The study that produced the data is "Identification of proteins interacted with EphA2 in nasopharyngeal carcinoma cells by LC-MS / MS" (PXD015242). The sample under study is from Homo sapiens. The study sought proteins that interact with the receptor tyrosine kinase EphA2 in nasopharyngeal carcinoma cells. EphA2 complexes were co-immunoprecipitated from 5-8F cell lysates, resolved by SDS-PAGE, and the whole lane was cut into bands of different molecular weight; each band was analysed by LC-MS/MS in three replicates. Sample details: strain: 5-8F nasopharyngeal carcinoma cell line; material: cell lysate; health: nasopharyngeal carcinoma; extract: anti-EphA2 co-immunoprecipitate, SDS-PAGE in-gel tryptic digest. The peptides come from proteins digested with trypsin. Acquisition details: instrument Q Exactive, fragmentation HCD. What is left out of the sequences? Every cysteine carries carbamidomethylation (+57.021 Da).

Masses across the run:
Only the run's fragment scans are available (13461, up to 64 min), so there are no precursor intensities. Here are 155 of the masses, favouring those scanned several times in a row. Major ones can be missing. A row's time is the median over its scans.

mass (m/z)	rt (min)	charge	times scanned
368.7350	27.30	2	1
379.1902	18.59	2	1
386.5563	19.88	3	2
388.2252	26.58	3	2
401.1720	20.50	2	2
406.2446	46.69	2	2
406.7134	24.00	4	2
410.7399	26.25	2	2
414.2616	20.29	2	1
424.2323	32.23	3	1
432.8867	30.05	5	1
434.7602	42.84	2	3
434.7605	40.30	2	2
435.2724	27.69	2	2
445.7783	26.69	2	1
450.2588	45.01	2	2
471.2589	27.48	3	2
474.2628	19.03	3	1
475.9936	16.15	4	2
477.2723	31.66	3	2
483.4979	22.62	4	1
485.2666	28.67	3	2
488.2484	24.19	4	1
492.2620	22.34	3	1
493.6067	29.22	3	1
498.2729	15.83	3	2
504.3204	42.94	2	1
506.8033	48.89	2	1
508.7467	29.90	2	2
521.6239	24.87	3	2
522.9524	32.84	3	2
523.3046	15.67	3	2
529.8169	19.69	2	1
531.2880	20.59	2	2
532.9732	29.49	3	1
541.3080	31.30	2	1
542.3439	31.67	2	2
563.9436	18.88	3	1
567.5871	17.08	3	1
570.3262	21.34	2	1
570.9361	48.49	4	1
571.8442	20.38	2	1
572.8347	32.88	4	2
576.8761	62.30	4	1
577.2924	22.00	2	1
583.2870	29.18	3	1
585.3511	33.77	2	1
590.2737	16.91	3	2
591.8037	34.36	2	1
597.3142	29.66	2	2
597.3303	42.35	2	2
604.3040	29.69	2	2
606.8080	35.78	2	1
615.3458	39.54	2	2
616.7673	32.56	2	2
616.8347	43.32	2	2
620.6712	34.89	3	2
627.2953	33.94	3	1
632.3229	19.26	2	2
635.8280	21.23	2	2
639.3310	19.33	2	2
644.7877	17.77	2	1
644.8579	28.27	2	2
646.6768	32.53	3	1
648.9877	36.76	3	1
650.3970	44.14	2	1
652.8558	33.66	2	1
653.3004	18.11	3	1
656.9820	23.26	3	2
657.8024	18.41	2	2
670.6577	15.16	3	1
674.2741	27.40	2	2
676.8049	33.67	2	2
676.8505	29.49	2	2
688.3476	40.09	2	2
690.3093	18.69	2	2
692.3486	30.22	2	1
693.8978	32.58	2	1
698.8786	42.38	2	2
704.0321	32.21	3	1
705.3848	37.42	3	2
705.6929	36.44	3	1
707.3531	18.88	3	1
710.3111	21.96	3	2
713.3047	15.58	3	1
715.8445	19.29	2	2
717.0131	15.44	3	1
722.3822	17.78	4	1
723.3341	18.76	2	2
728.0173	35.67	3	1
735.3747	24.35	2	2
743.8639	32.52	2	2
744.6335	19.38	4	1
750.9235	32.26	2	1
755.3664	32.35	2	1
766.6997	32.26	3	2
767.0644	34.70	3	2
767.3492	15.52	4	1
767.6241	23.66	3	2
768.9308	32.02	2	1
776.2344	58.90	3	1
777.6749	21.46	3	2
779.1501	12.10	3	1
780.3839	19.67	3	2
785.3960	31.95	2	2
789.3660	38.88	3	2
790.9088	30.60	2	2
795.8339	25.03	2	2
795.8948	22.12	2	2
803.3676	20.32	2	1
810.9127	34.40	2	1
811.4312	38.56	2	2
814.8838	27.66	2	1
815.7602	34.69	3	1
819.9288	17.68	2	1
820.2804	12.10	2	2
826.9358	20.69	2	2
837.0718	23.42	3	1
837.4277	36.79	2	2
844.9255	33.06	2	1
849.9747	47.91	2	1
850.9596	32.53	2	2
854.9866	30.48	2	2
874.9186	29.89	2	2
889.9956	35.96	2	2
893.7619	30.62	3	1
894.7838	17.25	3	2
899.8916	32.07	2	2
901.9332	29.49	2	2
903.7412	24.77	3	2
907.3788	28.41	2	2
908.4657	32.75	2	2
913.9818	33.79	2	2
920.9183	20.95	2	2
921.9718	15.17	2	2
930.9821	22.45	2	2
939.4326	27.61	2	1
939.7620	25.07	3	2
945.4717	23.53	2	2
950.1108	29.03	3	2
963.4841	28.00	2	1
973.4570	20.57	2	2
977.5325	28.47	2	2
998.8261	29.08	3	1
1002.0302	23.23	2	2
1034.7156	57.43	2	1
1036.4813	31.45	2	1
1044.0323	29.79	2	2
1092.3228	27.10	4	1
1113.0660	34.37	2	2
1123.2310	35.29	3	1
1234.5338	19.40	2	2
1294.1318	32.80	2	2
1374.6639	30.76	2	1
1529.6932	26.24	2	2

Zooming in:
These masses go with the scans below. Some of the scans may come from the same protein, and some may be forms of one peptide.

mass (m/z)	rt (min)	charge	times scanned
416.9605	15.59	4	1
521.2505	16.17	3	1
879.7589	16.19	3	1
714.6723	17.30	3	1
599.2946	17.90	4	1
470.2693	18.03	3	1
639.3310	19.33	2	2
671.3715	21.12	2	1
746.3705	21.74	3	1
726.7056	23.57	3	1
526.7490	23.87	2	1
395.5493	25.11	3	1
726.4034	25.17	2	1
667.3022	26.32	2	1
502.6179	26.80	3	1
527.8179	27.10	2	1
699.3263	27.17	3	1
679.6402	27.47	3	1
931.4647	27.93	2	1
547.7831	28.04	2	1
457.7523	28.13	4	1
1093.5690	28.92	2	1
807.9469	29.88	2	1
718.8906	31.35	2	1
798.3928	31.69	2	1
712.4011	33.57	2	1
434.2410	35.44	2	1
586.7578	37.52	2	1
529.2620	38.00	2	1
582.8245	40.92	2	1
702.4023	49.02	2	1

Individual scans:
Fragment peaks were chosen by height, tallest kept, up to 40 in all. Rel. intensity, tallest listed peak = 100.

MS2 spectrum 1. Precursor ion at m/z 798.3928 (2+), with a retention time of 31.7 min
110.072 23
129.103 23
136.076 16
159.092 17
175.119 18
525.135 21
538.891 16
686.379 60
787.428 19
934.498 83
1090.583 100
Fragment annotation: [(1090.58, "y(10)"), (934.50, "y(8)"), (686.38, "y(6)"), (787.43, "y(7)"), (175.12, "y(1)")]
Best candidate: SDM(+15.99)GVGVFTPTIEAR
Certainty: high, 90%
Source protein: Receptor-type tyrosine-protein phosphatase F (PTPRF, P10586)

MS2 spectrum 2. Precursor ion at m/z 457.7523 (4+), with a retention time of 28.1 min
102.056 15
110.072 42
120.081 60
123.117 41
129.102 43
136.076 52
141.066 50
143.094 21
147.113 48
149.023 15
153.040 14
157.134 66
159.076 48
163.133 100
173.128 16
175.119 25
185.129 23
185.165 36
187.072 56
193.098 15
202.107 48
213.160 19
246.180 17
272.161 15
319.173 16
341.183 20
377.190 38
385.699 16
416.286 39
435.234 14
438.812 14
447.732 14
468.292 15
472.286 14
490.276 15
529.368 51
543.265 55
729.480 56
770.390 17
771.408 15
Fragment annotation: [(543.27, "y(5)"), (136.08, "immonium Y"), (110.07, "immonium H"), (377.19, "b(3)"), (175.12, "y(1)"), (770.39, "y(7)"), (319.17, "y(3)"), (385.70, "y(7)^2+"), (193.10, "a(2)"), (272.16, "int(SAL)"), (468.29, "int(RLPT)"), (490.28, "b(4)"), (435.23, "y(8)^2+")]
Best candidate: GYRLPTSALVNLSHGSR
Certainty: high, 90%
Source protein: 5'-3' exoribonuclease 1 (XRN1, Q8IZH2)

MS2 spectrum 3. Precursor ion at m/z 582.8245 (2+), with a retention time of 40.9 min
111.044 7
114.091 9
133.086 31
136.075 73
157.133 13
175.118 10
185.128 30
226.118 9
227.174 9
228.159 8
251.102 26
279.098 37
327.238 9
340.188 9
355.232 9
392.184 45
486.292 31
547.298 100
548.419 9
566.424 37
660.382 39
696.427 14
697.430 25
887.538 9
Fragment annotation: [(547.30, "y(4)"), (136.08, "immonium Y"), (392.18, "b(3)"), (660.38, "y(5)"), (279.10, "b(2)"), (251.10, "a(2)"), (175.12, "y(1)"), (227.17, "int(LL)"), (226.12, "int(PQ)")]
Best candidate: YDLLIPQFR
Certainty: very high, 99%
Source protein: eIF-2-alpha kinase GCN2 (EIF2AK4, Q9P2K8)

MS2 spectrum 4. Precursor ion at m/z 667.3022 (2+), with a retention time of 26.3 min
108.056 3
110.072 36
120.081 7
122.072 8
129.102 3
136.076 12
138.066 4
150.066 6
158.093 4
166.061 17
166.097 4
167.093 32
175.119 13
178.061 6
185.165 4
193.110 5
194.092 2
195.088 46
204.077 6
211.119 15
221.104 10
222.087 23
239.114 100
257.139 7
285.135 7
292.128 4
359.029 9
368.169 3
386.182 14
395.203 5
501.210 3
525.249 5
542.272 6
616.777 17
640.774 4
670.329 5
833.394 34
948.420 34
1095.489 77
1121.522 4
Fragment annotation: [(239.11, "b(2)"), (1095.49, "y(8)"), (110.07, "immonium H"), (948.42, "y(7)"), (833.39, "y(6)"), (616.78, "y(9)^2+"), (211.12, "a(2)"), (386.18, "b(3)"), (175.12, "y(1)"), (136.08, "immonium Y"), (221.10, "b(2)-H2O"), (120.08, "immonium F"), (285.14, "int(HF)"), (257.14, "int(HF-CO)"), (542.27, "y(4)"), (670.33, "y(5)"), (525.25, "y(4)-NH3"), (395.20, "y(3)"), (158.09, "y(1)-NH3"), (292.13, "int(YQ)"), (501.21, "b(4)"), (368.17, "b(3)-H2O")]
Best candidate: THFDYQFGYR
Certainty: very high, 99%
Source protein: La-related protein 1 (LARP1, Q6PKG0)

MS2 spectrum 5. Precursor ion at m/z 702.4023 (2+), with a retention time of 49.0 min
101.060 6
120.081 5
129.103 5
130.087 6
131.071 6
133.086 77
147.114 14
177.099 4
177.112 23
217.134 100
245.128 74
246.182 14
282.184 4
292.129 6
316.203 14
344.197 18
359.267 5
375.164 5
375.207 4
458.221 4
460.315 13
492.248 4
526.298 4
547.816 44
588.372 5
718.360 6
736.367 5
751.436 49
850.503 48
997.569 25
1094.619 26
Fragment annotation: [(217.13, "int(PF-CO)"), (245.13, "int(PF)"), (751.44, "y(6)"), (850.50, "y(7)"), (547.82, "y(9)^2+"), (1094.62, "y(9)"), (997.57, "y(8)"), (344.20, "int(VPF)"), (147.11, "y(1)"), (246.18, "y(2)"), (460.32, "y(4)"), (292.13, "int(YQ)"), (130.09, "y(1)-NH3"), (129.10, "y(1)-H2O"), (359.27, "y(3)"), (736.37, "int(PFVYQT)"), (120.08, "immonium F"), (588.37, "y(5)"), (492.25, "int(VYQT)"), (282.18, "a(3)")]
Best candidate: (-17.03)-QVVPFVYQTIVK
Certainty: very high, 99%
Source protein: 5'-3' exoribonuclease 1 (XRN1, Q8IZH2)

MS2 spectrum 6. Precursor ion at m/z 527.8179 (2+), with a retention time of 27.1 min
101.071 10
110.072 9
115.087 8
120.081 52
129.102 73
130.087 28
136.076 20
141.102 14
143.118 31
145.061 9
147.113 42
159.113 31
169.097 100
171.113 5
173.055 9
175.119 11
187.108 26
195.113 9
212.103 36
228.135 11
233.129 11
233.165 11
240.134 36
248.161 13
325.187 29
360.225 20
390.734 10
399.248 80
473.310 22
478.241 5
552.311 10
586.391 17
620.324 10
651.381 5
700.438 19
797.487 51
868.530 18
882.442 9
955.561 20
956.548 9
Fragment annotation: [(169.10, "b(2)-H2O"), (399.25, "y(7)^2+"), (129.10, "y(1)-H2O"), (797.49, "y(7)"), (147.11, "y(1)"), (240.13, "b(3)-H2O"), (212.10, "int(PN)"), (159.11, "a(2)"), (325.19, "int(PNL)"), (130.09, "y(1)-NH3"), (187.11, "b(2)"), (473.31, "y(4)"), (360.23, "y(3)"), (955.56, "y(9)"), (700.44, "y(6)"), (868.53, "y(8)"), (586.39, "y(5)"), (228.14, "int(NL)"), (552.31, "int(PNLLN)"), (390.73, "y(7)-NH3^2+"), (651.38, "int(PNLLNV)")]
Best candidate: VSAPNLLNVK
Certainty: very high, 99%
Source protein: Ribosome quality control complex subunit NEMF (NEMF, O60524)

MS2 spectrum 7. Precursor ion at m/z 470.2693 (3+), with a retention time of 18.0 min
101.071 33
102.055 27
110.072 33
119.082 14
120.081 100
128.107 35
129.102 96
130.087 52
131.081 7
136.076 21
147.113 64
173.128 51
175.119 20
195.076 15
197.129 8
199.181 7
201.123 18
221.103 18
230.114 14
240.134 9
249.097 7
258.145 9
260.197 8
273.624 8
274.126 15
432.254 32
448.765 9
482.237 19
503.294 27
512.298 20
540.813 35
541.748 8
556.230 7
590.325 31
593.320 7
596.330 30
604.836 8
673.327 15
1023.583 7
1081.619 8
Fragment annotation: [(129.10, "y(1)-H2O"), (147.11, "y(1)"), (130.09, "y(1)-NH3"), (173.13, "a(2)"), (540.81, "y(10)^2+"), (101.07, "immonium Q"), (596.33, "y(11)-NH3^2+"), (503.29, "y(9)-H2O^2+"), (512.30, "y(9)^2+"), (201.12, "b(2)"), (604.84, "y(11)^2+"), (260.20, "y(2)"), (1023.58, "y(9)")]
Best candidate: VTQGPGLRPDQLK
Certainty: high, 90%
Source protein: Unconventional myosin-XVB (MYO15B, Q96JP2)

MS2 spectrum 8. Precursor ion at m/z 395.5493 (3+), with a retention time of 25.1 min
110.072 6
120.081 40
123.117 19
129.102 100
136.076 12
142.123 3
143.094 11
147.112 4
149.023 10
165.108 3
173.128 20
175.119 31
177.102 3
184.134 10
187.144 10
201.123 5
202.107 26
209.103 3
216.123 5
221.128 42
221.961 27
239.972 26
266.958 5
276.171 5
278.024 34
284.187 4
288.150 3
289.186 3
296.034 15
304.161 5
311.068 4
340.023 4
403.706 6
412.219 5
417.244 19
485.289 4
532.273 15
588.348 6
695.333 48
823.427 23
Fragment annotation: [(695.33, "y(5)"), (120.08, "immonium F"), (175.12, "y(1)"), (823.43, "y(6)"), (417.24, "y(3)"), (532.27, "y(4)"), (136.08, "immonium Y"), (187.14, "a(2)"), (403.71, "y(6)-NH3^2+"), (304.16, "y(2)"), (412.22, "y(6)^2+")]
Best candidate: ITFKYDIER
Certainty: very high, 99%
Source protein: 5'-3' exoribonuclease 1 (XRN1, Q8IZH2)

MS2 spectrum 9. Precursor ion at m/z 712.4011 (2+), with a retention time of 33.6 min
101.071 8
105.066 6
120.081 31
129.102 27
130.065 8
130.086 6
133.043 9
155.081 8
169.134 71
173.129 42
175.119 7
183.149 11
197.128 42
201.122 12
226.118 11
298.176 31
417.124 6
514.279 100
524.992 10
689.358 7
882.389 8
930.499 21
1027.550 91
Fragment annotation: [(514.28, "y(10)^2+"), (1027.55, "y(10)"), (169.13, "int(PV-CO)"), (173.13, "a(2)"), (197.13, "int(PV)"), (298.18, "b(3)"), (930.50, "y(9)"), (201.12, "b(2)"), (226.12, "int(PGA)"), (155.08, "int(PG)"), (101.07, "immonium Q"), (689.36, "y(6)"), (175.12, "y(1)")]
Best candidate: SLPVPGALEQVASR
Certainty: high, 90%
Source protein: Isoform 3 of Protein Wiz (WIZ, O95785-3) (or a close relative)

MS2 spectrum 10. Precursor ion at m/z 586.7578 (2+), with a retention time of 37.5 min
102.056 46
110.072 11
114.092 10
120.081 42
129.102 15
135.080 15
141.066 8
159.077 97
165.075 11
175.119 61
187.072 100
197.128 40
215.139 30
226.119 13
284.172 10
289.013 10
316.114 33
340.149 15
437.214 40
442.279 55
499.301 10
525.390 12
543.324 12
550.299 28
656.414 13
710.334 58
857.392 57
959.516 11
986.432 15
Fragment annotation: [(187.07, "b(2)"), (159.08, "a(2)"), (175.12, "y(1)"), (710.33, "y(5)"), (857.39, "y(6)"), (102.06, "immonium E"), (120.08, "immonium F"), (437.21, "y(3)"), (316.11, "b(3)"), (550.30, "y(4)"), (986.43, "y(7)")]
Best candidate: DAEFCLFDR
Certainty: very high, 99%
Source protein: 5'-3' exoribonuclease 1 (XRN1, Q8IZH2)

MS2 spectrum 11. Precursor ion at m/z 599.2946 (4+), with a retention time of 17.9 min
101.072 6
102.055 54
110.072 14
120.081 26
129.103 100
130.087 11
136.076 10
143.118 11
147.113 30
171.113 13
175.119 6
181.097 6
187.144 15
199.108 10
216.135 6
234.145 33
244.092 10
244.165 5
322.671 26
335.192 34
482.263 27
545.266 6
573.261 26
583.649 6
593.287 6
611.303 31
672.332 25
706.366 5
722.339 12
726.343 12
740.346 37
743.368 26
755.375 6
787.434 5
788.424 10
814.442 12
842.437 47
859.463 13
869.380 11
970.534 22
Fragment annotation: [(129.10, "y(1)-H2O"), (102.06, "immonium E"), (842.44, "b(8)"), (740.35, "y(6)"), (335.19, "y(3)"), (234.15, "y(2)"), (611.30, "y(5)"), (147.11, "y(1)"), (482.26, "y(4)"), (743.37, "b(7)"), (573.26, "b(5)"), (120.08, "immonium F"), (672.33, "b(6)"), (970.53, "b(9)"), (171.11, "int(VA)"), (814.44, "a(8)"), (722.34, "y(6)-H2O"), (726.34, "b(7)-NH3"), (130.09, "y(1)-NH3"), (869.38, "y(7)"), (143.12, "int(VA-CO)"), (199.11, "int(PT)"), (244.09, "int(EN)"), (593.29, "y(5)-H2O"), (545.27, "a(5)"), (181.10, "int(PT-H2O)"), (216.14, "y(2)-H2O"), (706.37, "b(13)^2+")]
Best candidate: ADRETVAVKPTENNEEEFTSK
Certainty: very high, 99%
Source protein: Eukaryotic translation initiation factor 5B (EIF5B, O60841)

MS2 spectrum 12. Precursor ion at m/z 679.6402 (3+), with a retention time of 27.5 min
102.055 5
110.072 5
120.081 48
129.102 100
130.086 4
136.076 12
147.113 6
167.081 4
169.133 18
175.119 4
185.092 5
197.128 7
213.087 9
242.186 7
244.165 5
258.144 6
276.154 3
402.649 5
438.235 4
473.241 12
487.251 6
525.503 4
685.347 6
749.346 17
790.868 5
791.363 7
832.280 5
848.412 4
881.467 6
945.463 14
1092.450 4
Fragment annotation: [(129.10, "y(1)-H2O"), (120.08, "immonium F"), (749.35, "y(7)"), (945.46, "y(9)"), (136.08, "immonium Y"), (473.24, "y(9)^2+"), (881.47, "y(9)-CH4SO"), (147.11, "y(1)"), (685.35, "y(7)-CH4SO"), (110.07, "immonium H"), (832.28, "b(6)"), (244.17, "y(2)"), (102.06, "immonium E"), (848.41, "y(8)"), (130.09, "y(1)-NH3"), (1092.45, "b(8)")]
Best candidate: CCNHPYLFPVAAM(+15.99)ESPK
Certainty: high, 90%
Source protein: Chromodomain-helicase-DNA-binding protein 3 (CHD3, Q12873)

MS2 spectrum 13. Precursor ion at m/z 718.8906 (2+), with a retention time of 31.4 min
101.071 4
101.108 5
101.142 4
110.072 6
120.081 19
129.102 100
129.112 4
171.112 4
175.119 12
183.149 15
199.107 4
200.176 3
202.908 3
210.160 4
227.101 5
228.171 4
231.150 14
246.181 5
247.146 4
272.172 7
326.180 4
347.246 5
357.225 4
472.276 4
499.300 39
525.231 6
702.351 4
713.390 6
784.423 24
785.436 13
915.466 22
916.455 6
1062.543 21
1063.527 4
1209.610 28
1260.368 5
Fragment annotation: [(499.30, "y(5)"), (1209.61, "y(11)"), (784.42, "y(8)"), (915.47, "y(9)"), (1062.54, "y(10)"), (120.08, "immonium F"), (175.12, "y(1)"), (272.17, "y(2)"), (713.39, "y(7)"), (101.11, "a(1)"), (347.25, "a(3)"), (210.16, "b(2)-H2O"), (129.11, "immonium R"), (357.23, "b(3)-H2O"), (326.18, "y(3)-NH3"), (228.17, "b(2)"), (247.15, "int(VF)"), (171.11, "int(AV)"), (200.18, "a(2)")]
Best candidate: KVFFMAVDGVAPR
Certainty: very high, 99%
Source protein: 5'-3' exoribonuclease 1 (XRN1, Q8IZH2)

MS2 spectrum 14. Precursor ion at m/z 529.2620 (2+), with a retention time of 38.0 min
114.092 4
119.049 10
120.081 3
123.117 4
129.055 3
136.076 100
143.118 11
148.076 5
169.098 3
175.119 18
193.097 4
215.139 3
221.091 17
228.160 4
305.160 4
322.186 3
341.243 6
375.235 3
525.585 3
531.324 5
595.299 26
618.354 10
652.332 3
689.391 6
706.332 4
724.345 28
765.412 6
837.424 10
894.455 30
Fragment annotation: [(136.08, "immonium Y"), (894.46, "y(7)"), (724.35, "y(5)"), (595.30, "y(4)"), (175.12, "y(1)"), (221.09, "b(2)"), (837.42, "y(6)"), (305.16, "y(2)-NH3"), (193.10, "a(2)"), (706.33, "y(5)-H2O"), (120.08, "immonium F"), (322.19, "y(2)")]
Best candidate: YGLECLFR
Certainty: very high, 99%
Source protein: La-related protein 1 (LARP1, Q6PKG0) (or a close relative)

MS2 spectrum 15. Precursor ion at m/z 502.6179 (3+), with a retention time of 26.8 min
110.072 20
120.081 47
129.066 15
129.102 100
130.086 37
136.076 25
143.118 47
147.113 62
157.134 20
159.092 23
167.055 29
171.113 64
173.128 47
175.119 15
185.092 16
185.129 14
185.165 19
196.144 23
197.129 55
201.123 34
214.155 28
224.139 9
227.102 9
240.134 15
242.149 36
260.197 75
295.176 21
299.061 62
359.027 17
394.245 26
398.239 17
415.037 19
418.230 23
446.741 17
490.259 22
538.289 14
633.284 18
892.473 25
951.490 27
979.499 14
Fragment annotation: [(129.10, "y(1)-H2O"), (171.11, "b(2)"), (147.11, "y(1)"), (143.12, "a(2)"), (120.08, "immonium F"), (130.09, "y(1)-NH3"), (242.15, "b(3)"), (214.16, "a(3)"), (951.49, "y(9)"), (418.23, "y(4)"), (224.14, "b(3)-H2O")]
Best candidate: LGALSLGSFNKPSSK
Certainty: high, 90%
Source protein: Transcriptional activator MN1 (MN1, Q10571)

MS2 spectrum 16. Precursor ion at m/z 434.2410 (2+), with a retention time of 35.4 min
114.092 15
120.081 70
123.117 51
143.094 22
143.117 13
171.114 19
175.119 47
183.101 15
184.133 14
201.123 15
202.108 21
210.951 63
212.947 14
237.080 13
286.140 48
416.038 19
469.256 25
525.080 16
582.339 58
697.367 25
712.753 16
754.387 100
Fragment annotation: [(754.39, "y(6)"), (120.08, "immonium F"), (582.34, "y(4)"), (286.14, "b(3)"), (175.12, "y(1)"), (697.37, "y(5)"), (469.26, "y(3)"), (171.11, "b(2)"), (143.12, "a(2)")]
Best candidate: LGDLFFR
Certainty: very high, 99%
Source protein: Ubiquitin carboxyl-terminal hydrolase 54 (USP54, Q70EL1) (or a close relative)

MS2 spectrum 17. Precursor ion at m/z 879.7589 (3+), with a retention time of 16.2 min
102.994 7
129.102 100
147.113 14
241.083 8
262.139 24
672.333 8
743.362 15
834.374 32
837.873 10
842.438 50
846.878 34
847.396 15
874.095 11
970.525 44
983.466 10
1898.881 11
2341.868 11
Against scan 11, the neutral mass is about 243.11 Da heavier. Shared peaks include that scan's b(6), b(7), b(8), b(9) and y(1). Moved by the same mass: scan 11's y(6) to 983.47 (y(8) here).
Fragment annotation: [(129.10, "y(1)-H2O"), (842.44, "b(8)"), (970.53, "b(9)"), (834.37, "y(14)^2+"), (262.14, "y(2)"), (743.36, "b(7)"), (147.11, "y(1)"), (874.10, "parent-NH3^3+"), (983.47, "y(8)"), (672.33, "b(6)")]
Best candidate: ADRETVAVKPTENNEEEFTSKDK
Certainty: high, 90%
Source protein: Eukaryotic translation initiation factor 5B (EIF5B, O60841)

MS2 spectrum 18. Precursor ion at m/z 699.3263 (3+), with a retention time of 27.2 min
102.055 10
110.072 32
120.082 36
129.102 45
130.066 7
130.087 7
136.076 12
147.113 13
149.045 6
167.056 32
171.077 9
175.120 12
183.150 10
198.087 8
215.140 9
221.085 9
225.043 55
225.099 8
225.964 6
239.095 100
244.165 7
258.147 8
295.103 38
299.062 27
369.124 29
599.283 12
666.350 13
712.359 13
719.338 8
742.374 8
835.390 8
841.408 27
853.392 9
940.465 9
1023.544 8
Fragment annotation: [(129.10, "y(1)-H2O"), (110.07, "immonium H"), (841.41, "b(8)"), (147.11, "y(1)"), (712.36, "b(7)"), (599.28, "b(6)"), (102.06, "immonium E"), (853.39, "y(8)"), (940.47, "b(9)"), (225.10, "b(2)"), (835.39, "y(8)-H2O"), (130.09, "y(1)-NH3")]
Best candidate: SHSSSILEVDSTASM(+15.99)GGWTK
Certainty: high, 90%
Source protein: Ubiquitin carboxyl-terminal hydrolase 54 (USP54, Q70EL1)

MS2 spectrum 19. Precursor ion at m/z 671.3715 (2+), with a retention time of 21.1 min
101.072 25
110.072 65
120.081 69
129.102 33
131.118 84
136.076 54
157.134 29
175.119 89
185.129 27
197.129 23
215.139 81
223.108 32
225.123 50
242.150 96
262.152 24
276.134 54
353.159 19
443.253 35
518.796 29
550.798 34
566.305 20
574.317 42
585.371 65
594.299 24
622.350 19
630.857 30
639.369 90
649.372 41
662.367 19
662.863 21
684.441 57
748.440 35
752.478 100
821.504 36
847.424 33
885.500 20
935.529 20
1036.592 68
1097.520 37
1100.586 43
Fragment annotation: [(242.15, "b(2)"), (639.37, "parent-CH4SO^2+"), (175.12, "y(1)"), (1036.59, "y(9)-CH4SO"), (110.07, "immonium H"), (585.37, "y(5)-CH4SO"), (684.44, "y(6)-CH4SO"), (225.12, "b(2)-NH3"), (1100.59, "y(9)"), (649.37, "y(5)"), (821.50, "y(7)-CH4SO"), (748.44, "y(6)"), (443.25, "y(7)^2+"), (550.80, "y(9)^2+"), (518.80, "y(9)-CH4SO^2+"), (101.07, "immonium Q"), (594.30, "b(5)"), (662.86, "parent-NH3^2+"), (885.50, "y(7)"), (566.31, "a(5)"), (662.37, "parent-H2O^2+"), (353.16, "int(TNH)")]
Best candidate: LQTNHVTM(+15.99)LLR
Certainty: very high, 99%
Source protein: Ribosome quality control complex subunit NEMF (NEMF, O60524)

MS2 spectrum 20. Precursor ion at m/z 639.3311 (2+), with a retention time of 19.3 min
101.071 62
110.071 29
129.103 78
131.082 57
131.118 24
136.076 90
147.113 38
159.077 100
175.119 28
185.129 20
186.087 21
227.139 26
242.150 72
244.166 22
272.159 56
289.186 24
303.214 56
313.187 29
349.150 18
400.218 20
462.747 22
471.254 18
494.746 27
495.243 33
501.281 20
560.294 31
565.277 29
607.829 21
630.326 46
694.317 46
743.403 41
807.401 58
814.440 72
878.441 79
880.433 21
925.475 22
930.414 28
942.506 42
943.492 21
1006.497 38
Fragment annotation: [(159.08, "b(2)"), (878.44, "y(7)"), (129.10, "y(1)-H2O"), (242.15, "int(LQ)"), (814.44, "y(7)-CH4SO"), (101.07, "immonium Q"), (807.40, "y(6)"), (131.08, "a(2)"), (272.16, "b(3)"), (303.21, "y(2)"), (630.33, "parent-H2O^2+"), (694.32, "y(5)"), (743.40, "y(6)-CH4SO"), (1006.50, "y(8)"), (147.11, "y(1)"), (495.24, "y(8)-NH3^2+"), (560.29, "y(9)^2+"), (313.19, "int(ALQ)"), (565.28, "y(4)"), (494.75, "y(8)-H2O^2+"), (244.17, "a(3)"), (185.13, "int(AL)"), (400.22, "b(4)"), (471.25, "b(5)")]
Best candidate: SALQALEM(+15.99)DRK
Certainty: very high, 99%
Source protein: Spliceosome associated factor 3, U4/U6 recycling protein (SART3, Q15020)

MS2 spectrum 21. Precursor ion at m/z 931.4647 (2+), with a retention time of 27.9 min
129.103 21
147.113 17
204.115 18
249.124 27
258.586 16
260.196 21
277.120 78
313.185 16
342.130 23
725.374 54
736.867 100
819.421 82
Fragment annotation: [(736.87, "y(13)^2+"), (819.42, "y(7)"), (277.12, "b(2)"), (249.12, "a(2)"), (342.13, "int(PDE)"), (129.10, "y(1)-H2O"), (260.20, "y(2)"), (147.11, "y(1)"), (313.19, "int(PSK)")]
Best candidate: EFIPDEPSKPPSYDIK
Certainty: high, 90%
Source protein: Ubiquitin carboxyl-terminal hydrolase 54 (USP54, Q70EL1)

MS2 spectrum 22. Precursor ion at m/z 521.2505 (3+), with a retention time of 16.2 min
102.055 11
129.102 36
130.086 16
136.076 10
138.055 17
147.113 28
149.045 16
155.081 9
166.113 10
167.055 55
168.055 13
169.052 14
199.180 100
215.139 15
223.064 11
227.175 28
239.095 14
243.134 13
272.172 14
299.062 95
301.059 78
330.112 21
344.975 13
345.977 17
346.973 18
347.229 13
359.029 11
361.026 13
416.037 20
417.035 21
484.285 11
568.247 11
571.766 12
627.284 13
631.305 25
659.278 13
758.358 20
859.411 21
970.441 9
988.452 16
Fragment annotation: [(199.18, "a(2)"), (129.10, "y(1)-H2O"), (147.11, "y(1)"), (227.18, "b(2)"), (859.41, "y(7)"), (758.36, "y(6)"), (130.09, "y(1)-NH3"), (988.45, "y(8)"), (347.23, "y(3)"), (659.28, "y(11)-H2O^2+"), (568.25, "y(9)^2+"), (102.06, "immonium E"), (484.29, "y(4)"), (970.44, "y(8)-H2O")]
Best candidate: LLEAM(+15.99)ETCNHSLK
Certainty: very high, 99%
Source protein: 5'-3' exoribonuclease 1 (XRN1, Q8IZH2)

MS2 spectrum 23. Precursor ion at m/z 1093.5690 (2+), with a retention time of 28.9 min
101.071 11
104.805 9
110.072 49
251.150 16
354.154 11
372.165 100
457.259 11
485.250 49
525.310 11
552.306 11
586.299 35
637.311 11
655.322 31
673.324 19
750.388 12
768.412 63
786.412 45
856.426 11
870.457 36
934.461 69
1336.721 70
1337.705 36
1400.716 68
Fragment annotation: [(372.17, "b(3)"), (1336.72, "y(12)-CH4SO"), (934.46, "y(8)"), (1400.72, "y(12)"), (768.41, "b(7)-H2O"), (110.07, "immonium H"), (485.25, "b(4)"), (786.41, "b(7)"), (586.30, "b(5)"), (655.32, "b(6)-H2O"), (673.32, "b(6)"), (251.15, "int(HL)"), (750.39, "y(6)"), (354.15, "b(3)-H2O"), (101.07, "immonium Q")]
Best candidate: FSHLTSLPQQLPSQQLM(+15.99)SK
Certainty: high, 90%
Source protein: La-related protein 1 (LARP1, Q6PKG0)

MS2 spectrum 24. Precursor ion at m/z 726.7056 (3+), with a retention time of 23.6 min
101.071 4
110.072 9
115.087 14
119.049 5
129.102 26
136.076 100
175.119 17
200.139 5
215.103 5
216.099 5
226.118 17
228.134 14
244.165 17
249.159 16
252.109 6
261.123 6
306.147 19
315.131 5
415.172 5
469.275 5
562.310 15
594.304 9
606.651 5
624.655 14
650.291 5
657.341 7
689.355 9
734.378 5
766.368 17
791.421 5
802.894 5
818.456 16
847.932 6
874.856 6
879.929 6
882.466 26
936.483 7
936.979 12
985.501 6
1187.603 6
Fragment annotation: [(136.08, "immonium Y"), (882.47, "y(8)"), (306.15, "b(3)"), (766.37, "y(14)^2+"), (175.12, "y(1)"), (818.46, "y(8)-CH4SO"), (562.31, "y(11)-CH4SO^2+"), (624.66, "y(17)^3+"), (228.13, "int(LN)"), (115.09, "a(2)"), (936.98, "y(17)^2+ 13C"), (594.30, "y(11)^2+"), (110.07, "immonium H"), (936.48, "y(17)^2+"), (1187.60, "y(11)"), (879.93, "y(16)^2+"), (847.93, "y(16)-CH4SO^2+"), (734.38, "y(14)-CH4SO^2+"), (216.10, "int(SQ)"), (200.14, "int(LN-CO)"), (101.07, "immonium Q")]
Best candidate: AAYLNLSQEPAHPAM(+15.99)ALHAR selected as M+1
Certainty: high, 85%
Close rivals: something unlisted, very low, 15%
Source protein: Chromodomain-helicase-DNA-binding protein 3 (CHD3, Q12873)

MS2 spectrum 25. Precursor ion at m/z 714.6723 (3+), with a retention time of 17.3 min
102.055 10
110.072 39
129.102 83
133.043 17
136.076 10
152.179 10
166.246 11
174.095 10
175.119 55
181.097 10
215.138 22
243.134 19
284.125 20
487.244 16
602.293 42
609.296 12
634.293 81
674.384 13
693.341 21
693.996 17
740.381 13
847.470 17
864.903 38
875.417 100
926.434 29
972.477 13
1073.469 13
Fragment annotation: [(875.42, "b(7)"), (634.29, "y(11)^2+"), (175.12, "y(1)"), (602.29, "y(11)-CH4SO^2+"), (110.07, "immonium H"), (926.43, "y(8)"), (215.14, "a(2)"), (693.34, "parent-CH4SO^3+"), (243.13, "b(2)"), (740.38, "y(6)"), (1073.47, "y(9)"), (972.48, "b(8)"), (102.06, "immonium E")]
Best candidate: LEDFRVDPPM(+15.99)GEEGNHKR
Certainty: high, 90%
Source protein: La-related protein 1 (LARP1, Q6PKG0)

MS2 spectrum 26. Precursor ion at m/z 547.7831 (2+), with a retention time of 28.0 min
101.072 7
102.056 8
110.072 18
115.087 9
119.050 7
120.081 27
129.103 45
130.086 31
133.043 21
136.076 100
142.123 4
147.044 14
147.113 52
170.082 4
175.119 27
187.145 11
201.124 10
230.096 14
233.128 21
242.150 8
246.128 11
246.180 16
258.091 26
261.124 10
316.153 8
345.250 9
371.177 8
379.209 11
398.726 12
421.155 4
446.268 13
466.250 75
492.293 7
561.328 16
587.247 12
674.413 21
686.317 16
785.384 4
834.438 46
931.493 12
Fragment annotation: [(136.08, "immonium Y"), (466.25, "y(8)^2+"), (147.11, "y(1)"), (834.44, "y(7)"), (129.10, "y(1)-H2O"), (130.09, "y(1)-NH3"), (258.09, "int(PC)"), (674.41, "y(6)"), (233.13, "a(2)"), (133.04, "immonium C(cam)"), (561.33, "y(5)"), (246.18, "y(2)"), (686.32, "int(PCLSEV)"), (230.10, "int(PC-CO)"), (931.49, "y(8)"), (587.25, "int(PCLSE)"), (201.12, "int(LS)"), (261.12, "b(2)"), (345.25, "y(3)"), (371.18, "int(PCL)"), (316.15, "int(SEV)"), (102.06, "immonium E"), (421.16, "b(3)")]
Best candidate: YPCLSEVVK
Certainty: very high, 99%
Source protein: 5'-3' exoribonuclease 1 (XRN1, Q8IZH2)

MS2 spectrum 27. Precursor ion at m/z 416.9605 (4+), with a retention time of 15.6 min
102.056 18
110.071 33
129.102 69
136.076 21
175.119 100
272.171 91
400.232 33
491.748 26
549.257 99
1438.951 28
Fragment annotation: [(175.12, "y(1)"), (549.26, "b(9)^2+"), (272.17, "y(2)"), (400.23, "y(3)"), (110.07, "immonium H"), (491.75, "b(8)^2+"), (102.06, "immonium E")]
Best candidate: HRELIM(+15.99)GEDPAQPR
Certainty: high, 90%
Source protein: Chromodomain-helicase-DNA-binding protein 3 (CHD3, Q12873)

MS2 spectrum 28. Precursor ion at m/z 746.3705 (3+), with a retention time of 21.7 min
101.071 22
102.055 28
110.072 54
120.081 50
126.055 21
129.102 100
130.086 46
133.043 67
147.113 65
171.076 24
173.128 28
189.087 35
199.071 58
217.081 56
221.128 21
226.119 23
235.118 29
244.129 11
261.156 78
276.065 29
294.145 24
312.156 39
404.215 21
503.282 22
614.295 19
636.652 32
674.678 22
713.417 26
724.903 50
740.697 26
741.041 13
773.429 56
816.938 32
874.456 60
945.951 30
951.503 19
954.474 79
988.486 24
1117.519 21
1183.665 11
Fragment annotation: [(129.10, "y(1)-H2O"), (954.47, "y(16)^2+"), (261.16, "y(2)"), (133.04, "immonium C(cam)"), (147.11, "y(1)"), (874.46, "y(15)^2+"), (199.07, "b(2)-H2O"), (773.43, "y(13)^2+"), (217.08, "b(2)"), (110.07, "immonium H"), (724.90, "y(12)^2+"), (130.09, "y(1)-NH3"), (312.16, "b(3)-H2O"), (189.09, "a(2)"), (636.65, "y(16)^3+"), (816.94, "y(14)^2+"), (945.95, "y(16)-NH3^2+"), (276.07, "int(CD)"), (235.12, "int(PH)"), (102.06, "a(1)"), (740.70, "parent-NH3^3+"), (713.42, "y(6)"), (503.28, "y(4)"), (101.07, "immonium Q"), (244.13, "y(2)-NH3"), (1183.67, "y(10)")]
Best candidate: ESLCDSPHQNLSRPLLENK
Certainty: very high, 99%
Source protein: U2 snRNP-associated SURP motif-containing protein (U2SURP, O15042)

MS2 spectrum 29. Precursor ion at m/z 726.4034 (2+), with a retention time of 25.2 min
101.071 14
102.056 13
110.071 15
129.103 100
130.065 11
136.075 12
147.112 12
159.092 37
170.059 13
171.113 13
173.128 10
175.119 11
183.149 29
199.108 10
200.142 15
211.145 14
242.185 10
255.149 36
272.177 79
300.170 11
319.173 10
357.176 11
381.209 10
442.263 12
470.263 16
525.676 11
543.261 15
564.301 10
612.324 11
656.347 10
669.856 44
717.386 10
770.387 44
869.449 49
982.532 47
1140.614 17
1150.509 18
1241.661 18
Against scan 2, this peptide measures about 376.19 Da lighter. Shared peaks include that scan's y(1), y(3), y(5) and y(7).
Fragment annotation: [(869.45, "y(8)"), (982.53, "y(9)"), (770.39, "y(7)"), (669.86, "y(13)^2+"), (183.15, "a(2)"), (1241.66, "y(12)"), (1140.61, "y(11)"), (470.26, "b(5)"), (543.26, "y(5)"), (110.07, "immonium H"), (211.15, "b(2)"), (171.11, "int(PT-CO)"), (442.26, "a(5)"), (175.12, "y(1)"), (612.32, "y(12)-H2O^2+"), (357.18, "int(PTSA)"), (656.35, "y(6)"), (717.39, "parent-H2O^2+"), (319.17, "y(3)"), (199.11, "int(PT)"), (381.21, "b(4)-H2O")]
Best candidate: LPTSALVNLSHGSR
Certainty: very high, 99%
Source protein: 5'-3' exoribonuclease 1 (XRN1, Q8IZH2)

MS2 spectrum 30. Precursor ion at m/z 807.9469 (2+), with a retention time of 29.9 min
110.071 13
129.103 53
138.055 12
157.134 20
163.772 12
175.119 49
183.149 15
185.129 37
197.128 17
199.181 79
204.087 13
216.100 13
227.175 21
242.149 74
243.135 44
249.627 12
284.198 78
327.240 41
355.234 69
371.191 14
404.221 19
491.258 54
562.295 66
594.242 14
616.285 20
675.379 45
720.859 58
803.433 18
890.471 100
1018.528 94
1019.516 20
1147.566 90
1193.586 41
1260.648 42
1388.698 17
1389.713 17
Fragment annotation: [(890.47, "y(9)"), (1018.53, "y(10)"), (1147.57, "y(11)"), (199.18, "a(2)"), (284.20, "b(3)"), (242.15, "int(QL)"), (355.23, "b(4)"), (562.30, "y(6)"), (491.26, "y(5)"), (175.12, "y(1)"), (675.38, "y(7)"), (243.14, "int(LE)"), (1260.65, "y(12)"), (327.24, "a(4)"), (185.13, "int(AL)"), (227.18, "b(2)"), (157.13, "int(AL-CO)"), (404.22, "y(4)"), (803.43, "y(8)"), (1389.71, "y(14) 13C"), (1388.70, "y(14)"), (371.19, "int(LEQ)"), (216.10, "int(QS)")]
Best candidate: LLGALEQSQLASGATR
Certainty: very high, 99%
Source protein: Unconventional myosin-XVB (MYO15B, Q96JP2)

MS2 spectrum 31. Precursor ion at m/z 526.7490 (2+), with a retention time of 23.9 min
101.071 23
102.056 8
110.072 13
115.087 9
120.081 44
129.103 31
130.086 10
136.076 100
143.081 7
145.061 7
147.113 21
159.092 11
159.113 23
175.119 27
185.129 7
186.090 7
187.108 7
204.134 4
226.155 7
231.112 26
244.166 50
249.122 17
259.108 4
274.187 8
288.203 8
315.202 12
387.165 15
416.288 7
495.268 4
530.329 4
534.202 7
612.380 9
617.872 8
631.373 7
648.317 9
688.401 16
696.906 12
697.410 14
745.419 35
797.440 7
Fragment annotation: [(244.17, "y(2)"), (120.08, "immonium F"), (129.10, "y(1)-H2O"), (101.07, "immonium Q"), (147.11, "y(1)"), (249.12, "a(2)"), (387.17, "b(3)-H2O"), (315.20, "y(3)"), (159.09, "immonium W"), (130.09, "y(1)-NH3"), (648.32, "y(5)"), (102.06, "a(1)"), (226.16, "y(2)-H2O"), (534.20, "b(4)-H2O"), (259.11, "b(2)-H2O")]
Best candidate: EFQM(+15.99)WAPK
Certainty: very high, 99%
Source protein: Chromodomain-helicase-DNA-binding protein 3 (CHD3, Q12873)

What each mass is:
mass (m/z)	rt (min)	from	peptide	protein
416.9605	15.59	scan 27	HRELIM(+15.99)GEDPAQPR	CHD3
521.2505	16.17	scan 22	LLEAM(+15.99)ETCNHSLK	XRN1
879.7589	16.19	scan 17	ADRETVAVKPTENNEEEFTSKDK	EIF5B
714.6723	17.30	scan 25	LEDFRVDPPM(+15.99)GEEGNHKR	LARP1
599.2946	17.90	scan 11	ADRETVAVKPTENNEEEFTSK	EIF5B
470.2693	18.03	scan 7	VTQGPGLRPDQLK	MYO15B
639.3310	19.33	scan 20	SALQALEM(+15.99)DRK	SART3
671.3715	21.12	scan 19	LQTNHVTM(+15.99)LLR	NEMF
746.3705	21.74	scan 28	ESLCDSPHQNLSRPLLENK	U2SURP
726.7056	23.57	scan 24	AAYLNLSQEPAHPAM(+15.99)ALHAR selected as M+1	CHD3
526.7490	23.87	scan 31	EFQM(+15.99)WAPK	CHD3
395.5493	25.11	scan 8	ITFKYDIER	XRN1
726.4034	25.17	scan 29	LPTSALVNLSHGSR	XRN1
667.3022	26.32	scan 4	THFDYQFGYR	LARP1
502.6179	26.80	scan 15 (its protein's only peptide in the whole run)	LGALSLGSFNKPSSK	MN1 (rests on one peptide)
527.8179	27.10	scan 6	VSAPNLLNVK	NEMF
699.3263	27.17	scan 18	SHSSSILEVDSTASM(+15.99)GGWTK	USP54
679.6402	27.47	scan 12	CCNHPYLFPVAAM(+15.99)ESPK	CHD3
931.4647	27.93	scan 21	EFIPDEPSKPPSYDIK	USP54
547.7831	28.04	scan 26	YPCLSEVVK	XRN1
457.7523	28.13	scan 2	GYRLPTSALVNLSHGSR	XRN1
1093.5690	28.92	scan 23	FSHLTSLPQQLPSQQLM(+15.99)SK	LARP1
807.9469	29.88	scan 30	LLGALEQSQLASGATR	MYO15B
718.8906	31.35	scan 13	KVFFMAVDGVAPR	XRN1
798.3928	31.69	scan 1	SDM(+15.99)GVGVFTPTIEAR	PTPRF
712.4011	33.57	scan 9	SLPVPGALEQVASR	WIZ (or a close relative)
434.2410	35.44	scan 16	LGDLFFR	USP54 (or a close relative)
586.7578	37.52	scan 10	DAEFCLFDR	XRN1
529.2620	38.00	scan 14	YGLECLFR	LARP1 (or a close relative)
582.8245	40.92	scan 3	YDLLIPQFR	EIF2AK4
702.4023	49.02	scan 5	(-17.03)-QVVPFVYQTIVK	XRN1

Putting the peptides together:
- Scans 2, 5, 8, 10, 13, 22, 26 and 29: 8 peptides of 5'-3' exoribonuclease 1 (XRN1, Q8IZH2). These scans cover residues 14-22, 79-91, 269-277, 574-586, 823-834, 1100-1108 and 1161-1177 of its 1706 residues.
- Scans 4, 14, 23 and 25: 4 peptides of La-related protein 1 (LARP1, Q6PKG0). These scans cover residues 357-366, 579-597, 949-956 and 1021-1038 of its 1096 residues. 1 of the peptides could also come from a close relative.
- Scans 6 and 19: 2 peptides of Ribosome quality control complex subunit NEMF (NEMF, O60524). These scans cover residues 401-411 and 1065-1074 of its 1076 residues.
- Scans 7 and 30: 2 peptides of Unconventional myosin-XVB (MYO15B, Q96JP2). These scans cover residues 1674-1689 and 2416-2428 of its 3096 residues.
- Scans 11 and 17: 2 peptides of Eukaryotic translation initiation factor 5B (EIF5B, O60841). These scans cover residues 74-96 of its 1220 residues.
- Scans 12, 24, 27 and 31: 4 peptides of Chromodomain-helicase-DNA-binding protein 3 (CHD3, Q12873). These scans cover residues 683-696, 803-810, 1028-1044 and 1813-1832 of its 2000 residues.
- Scans 16, 18 and 21: 3 peptides of Ubiquitin carboxyl-terminal hydrolase 54 (USP54, Q70EL1). These scans cover residues 273-279, 612-627 and 707-726 of its 1684 residues. 1 of the peptides could also come from a close relative.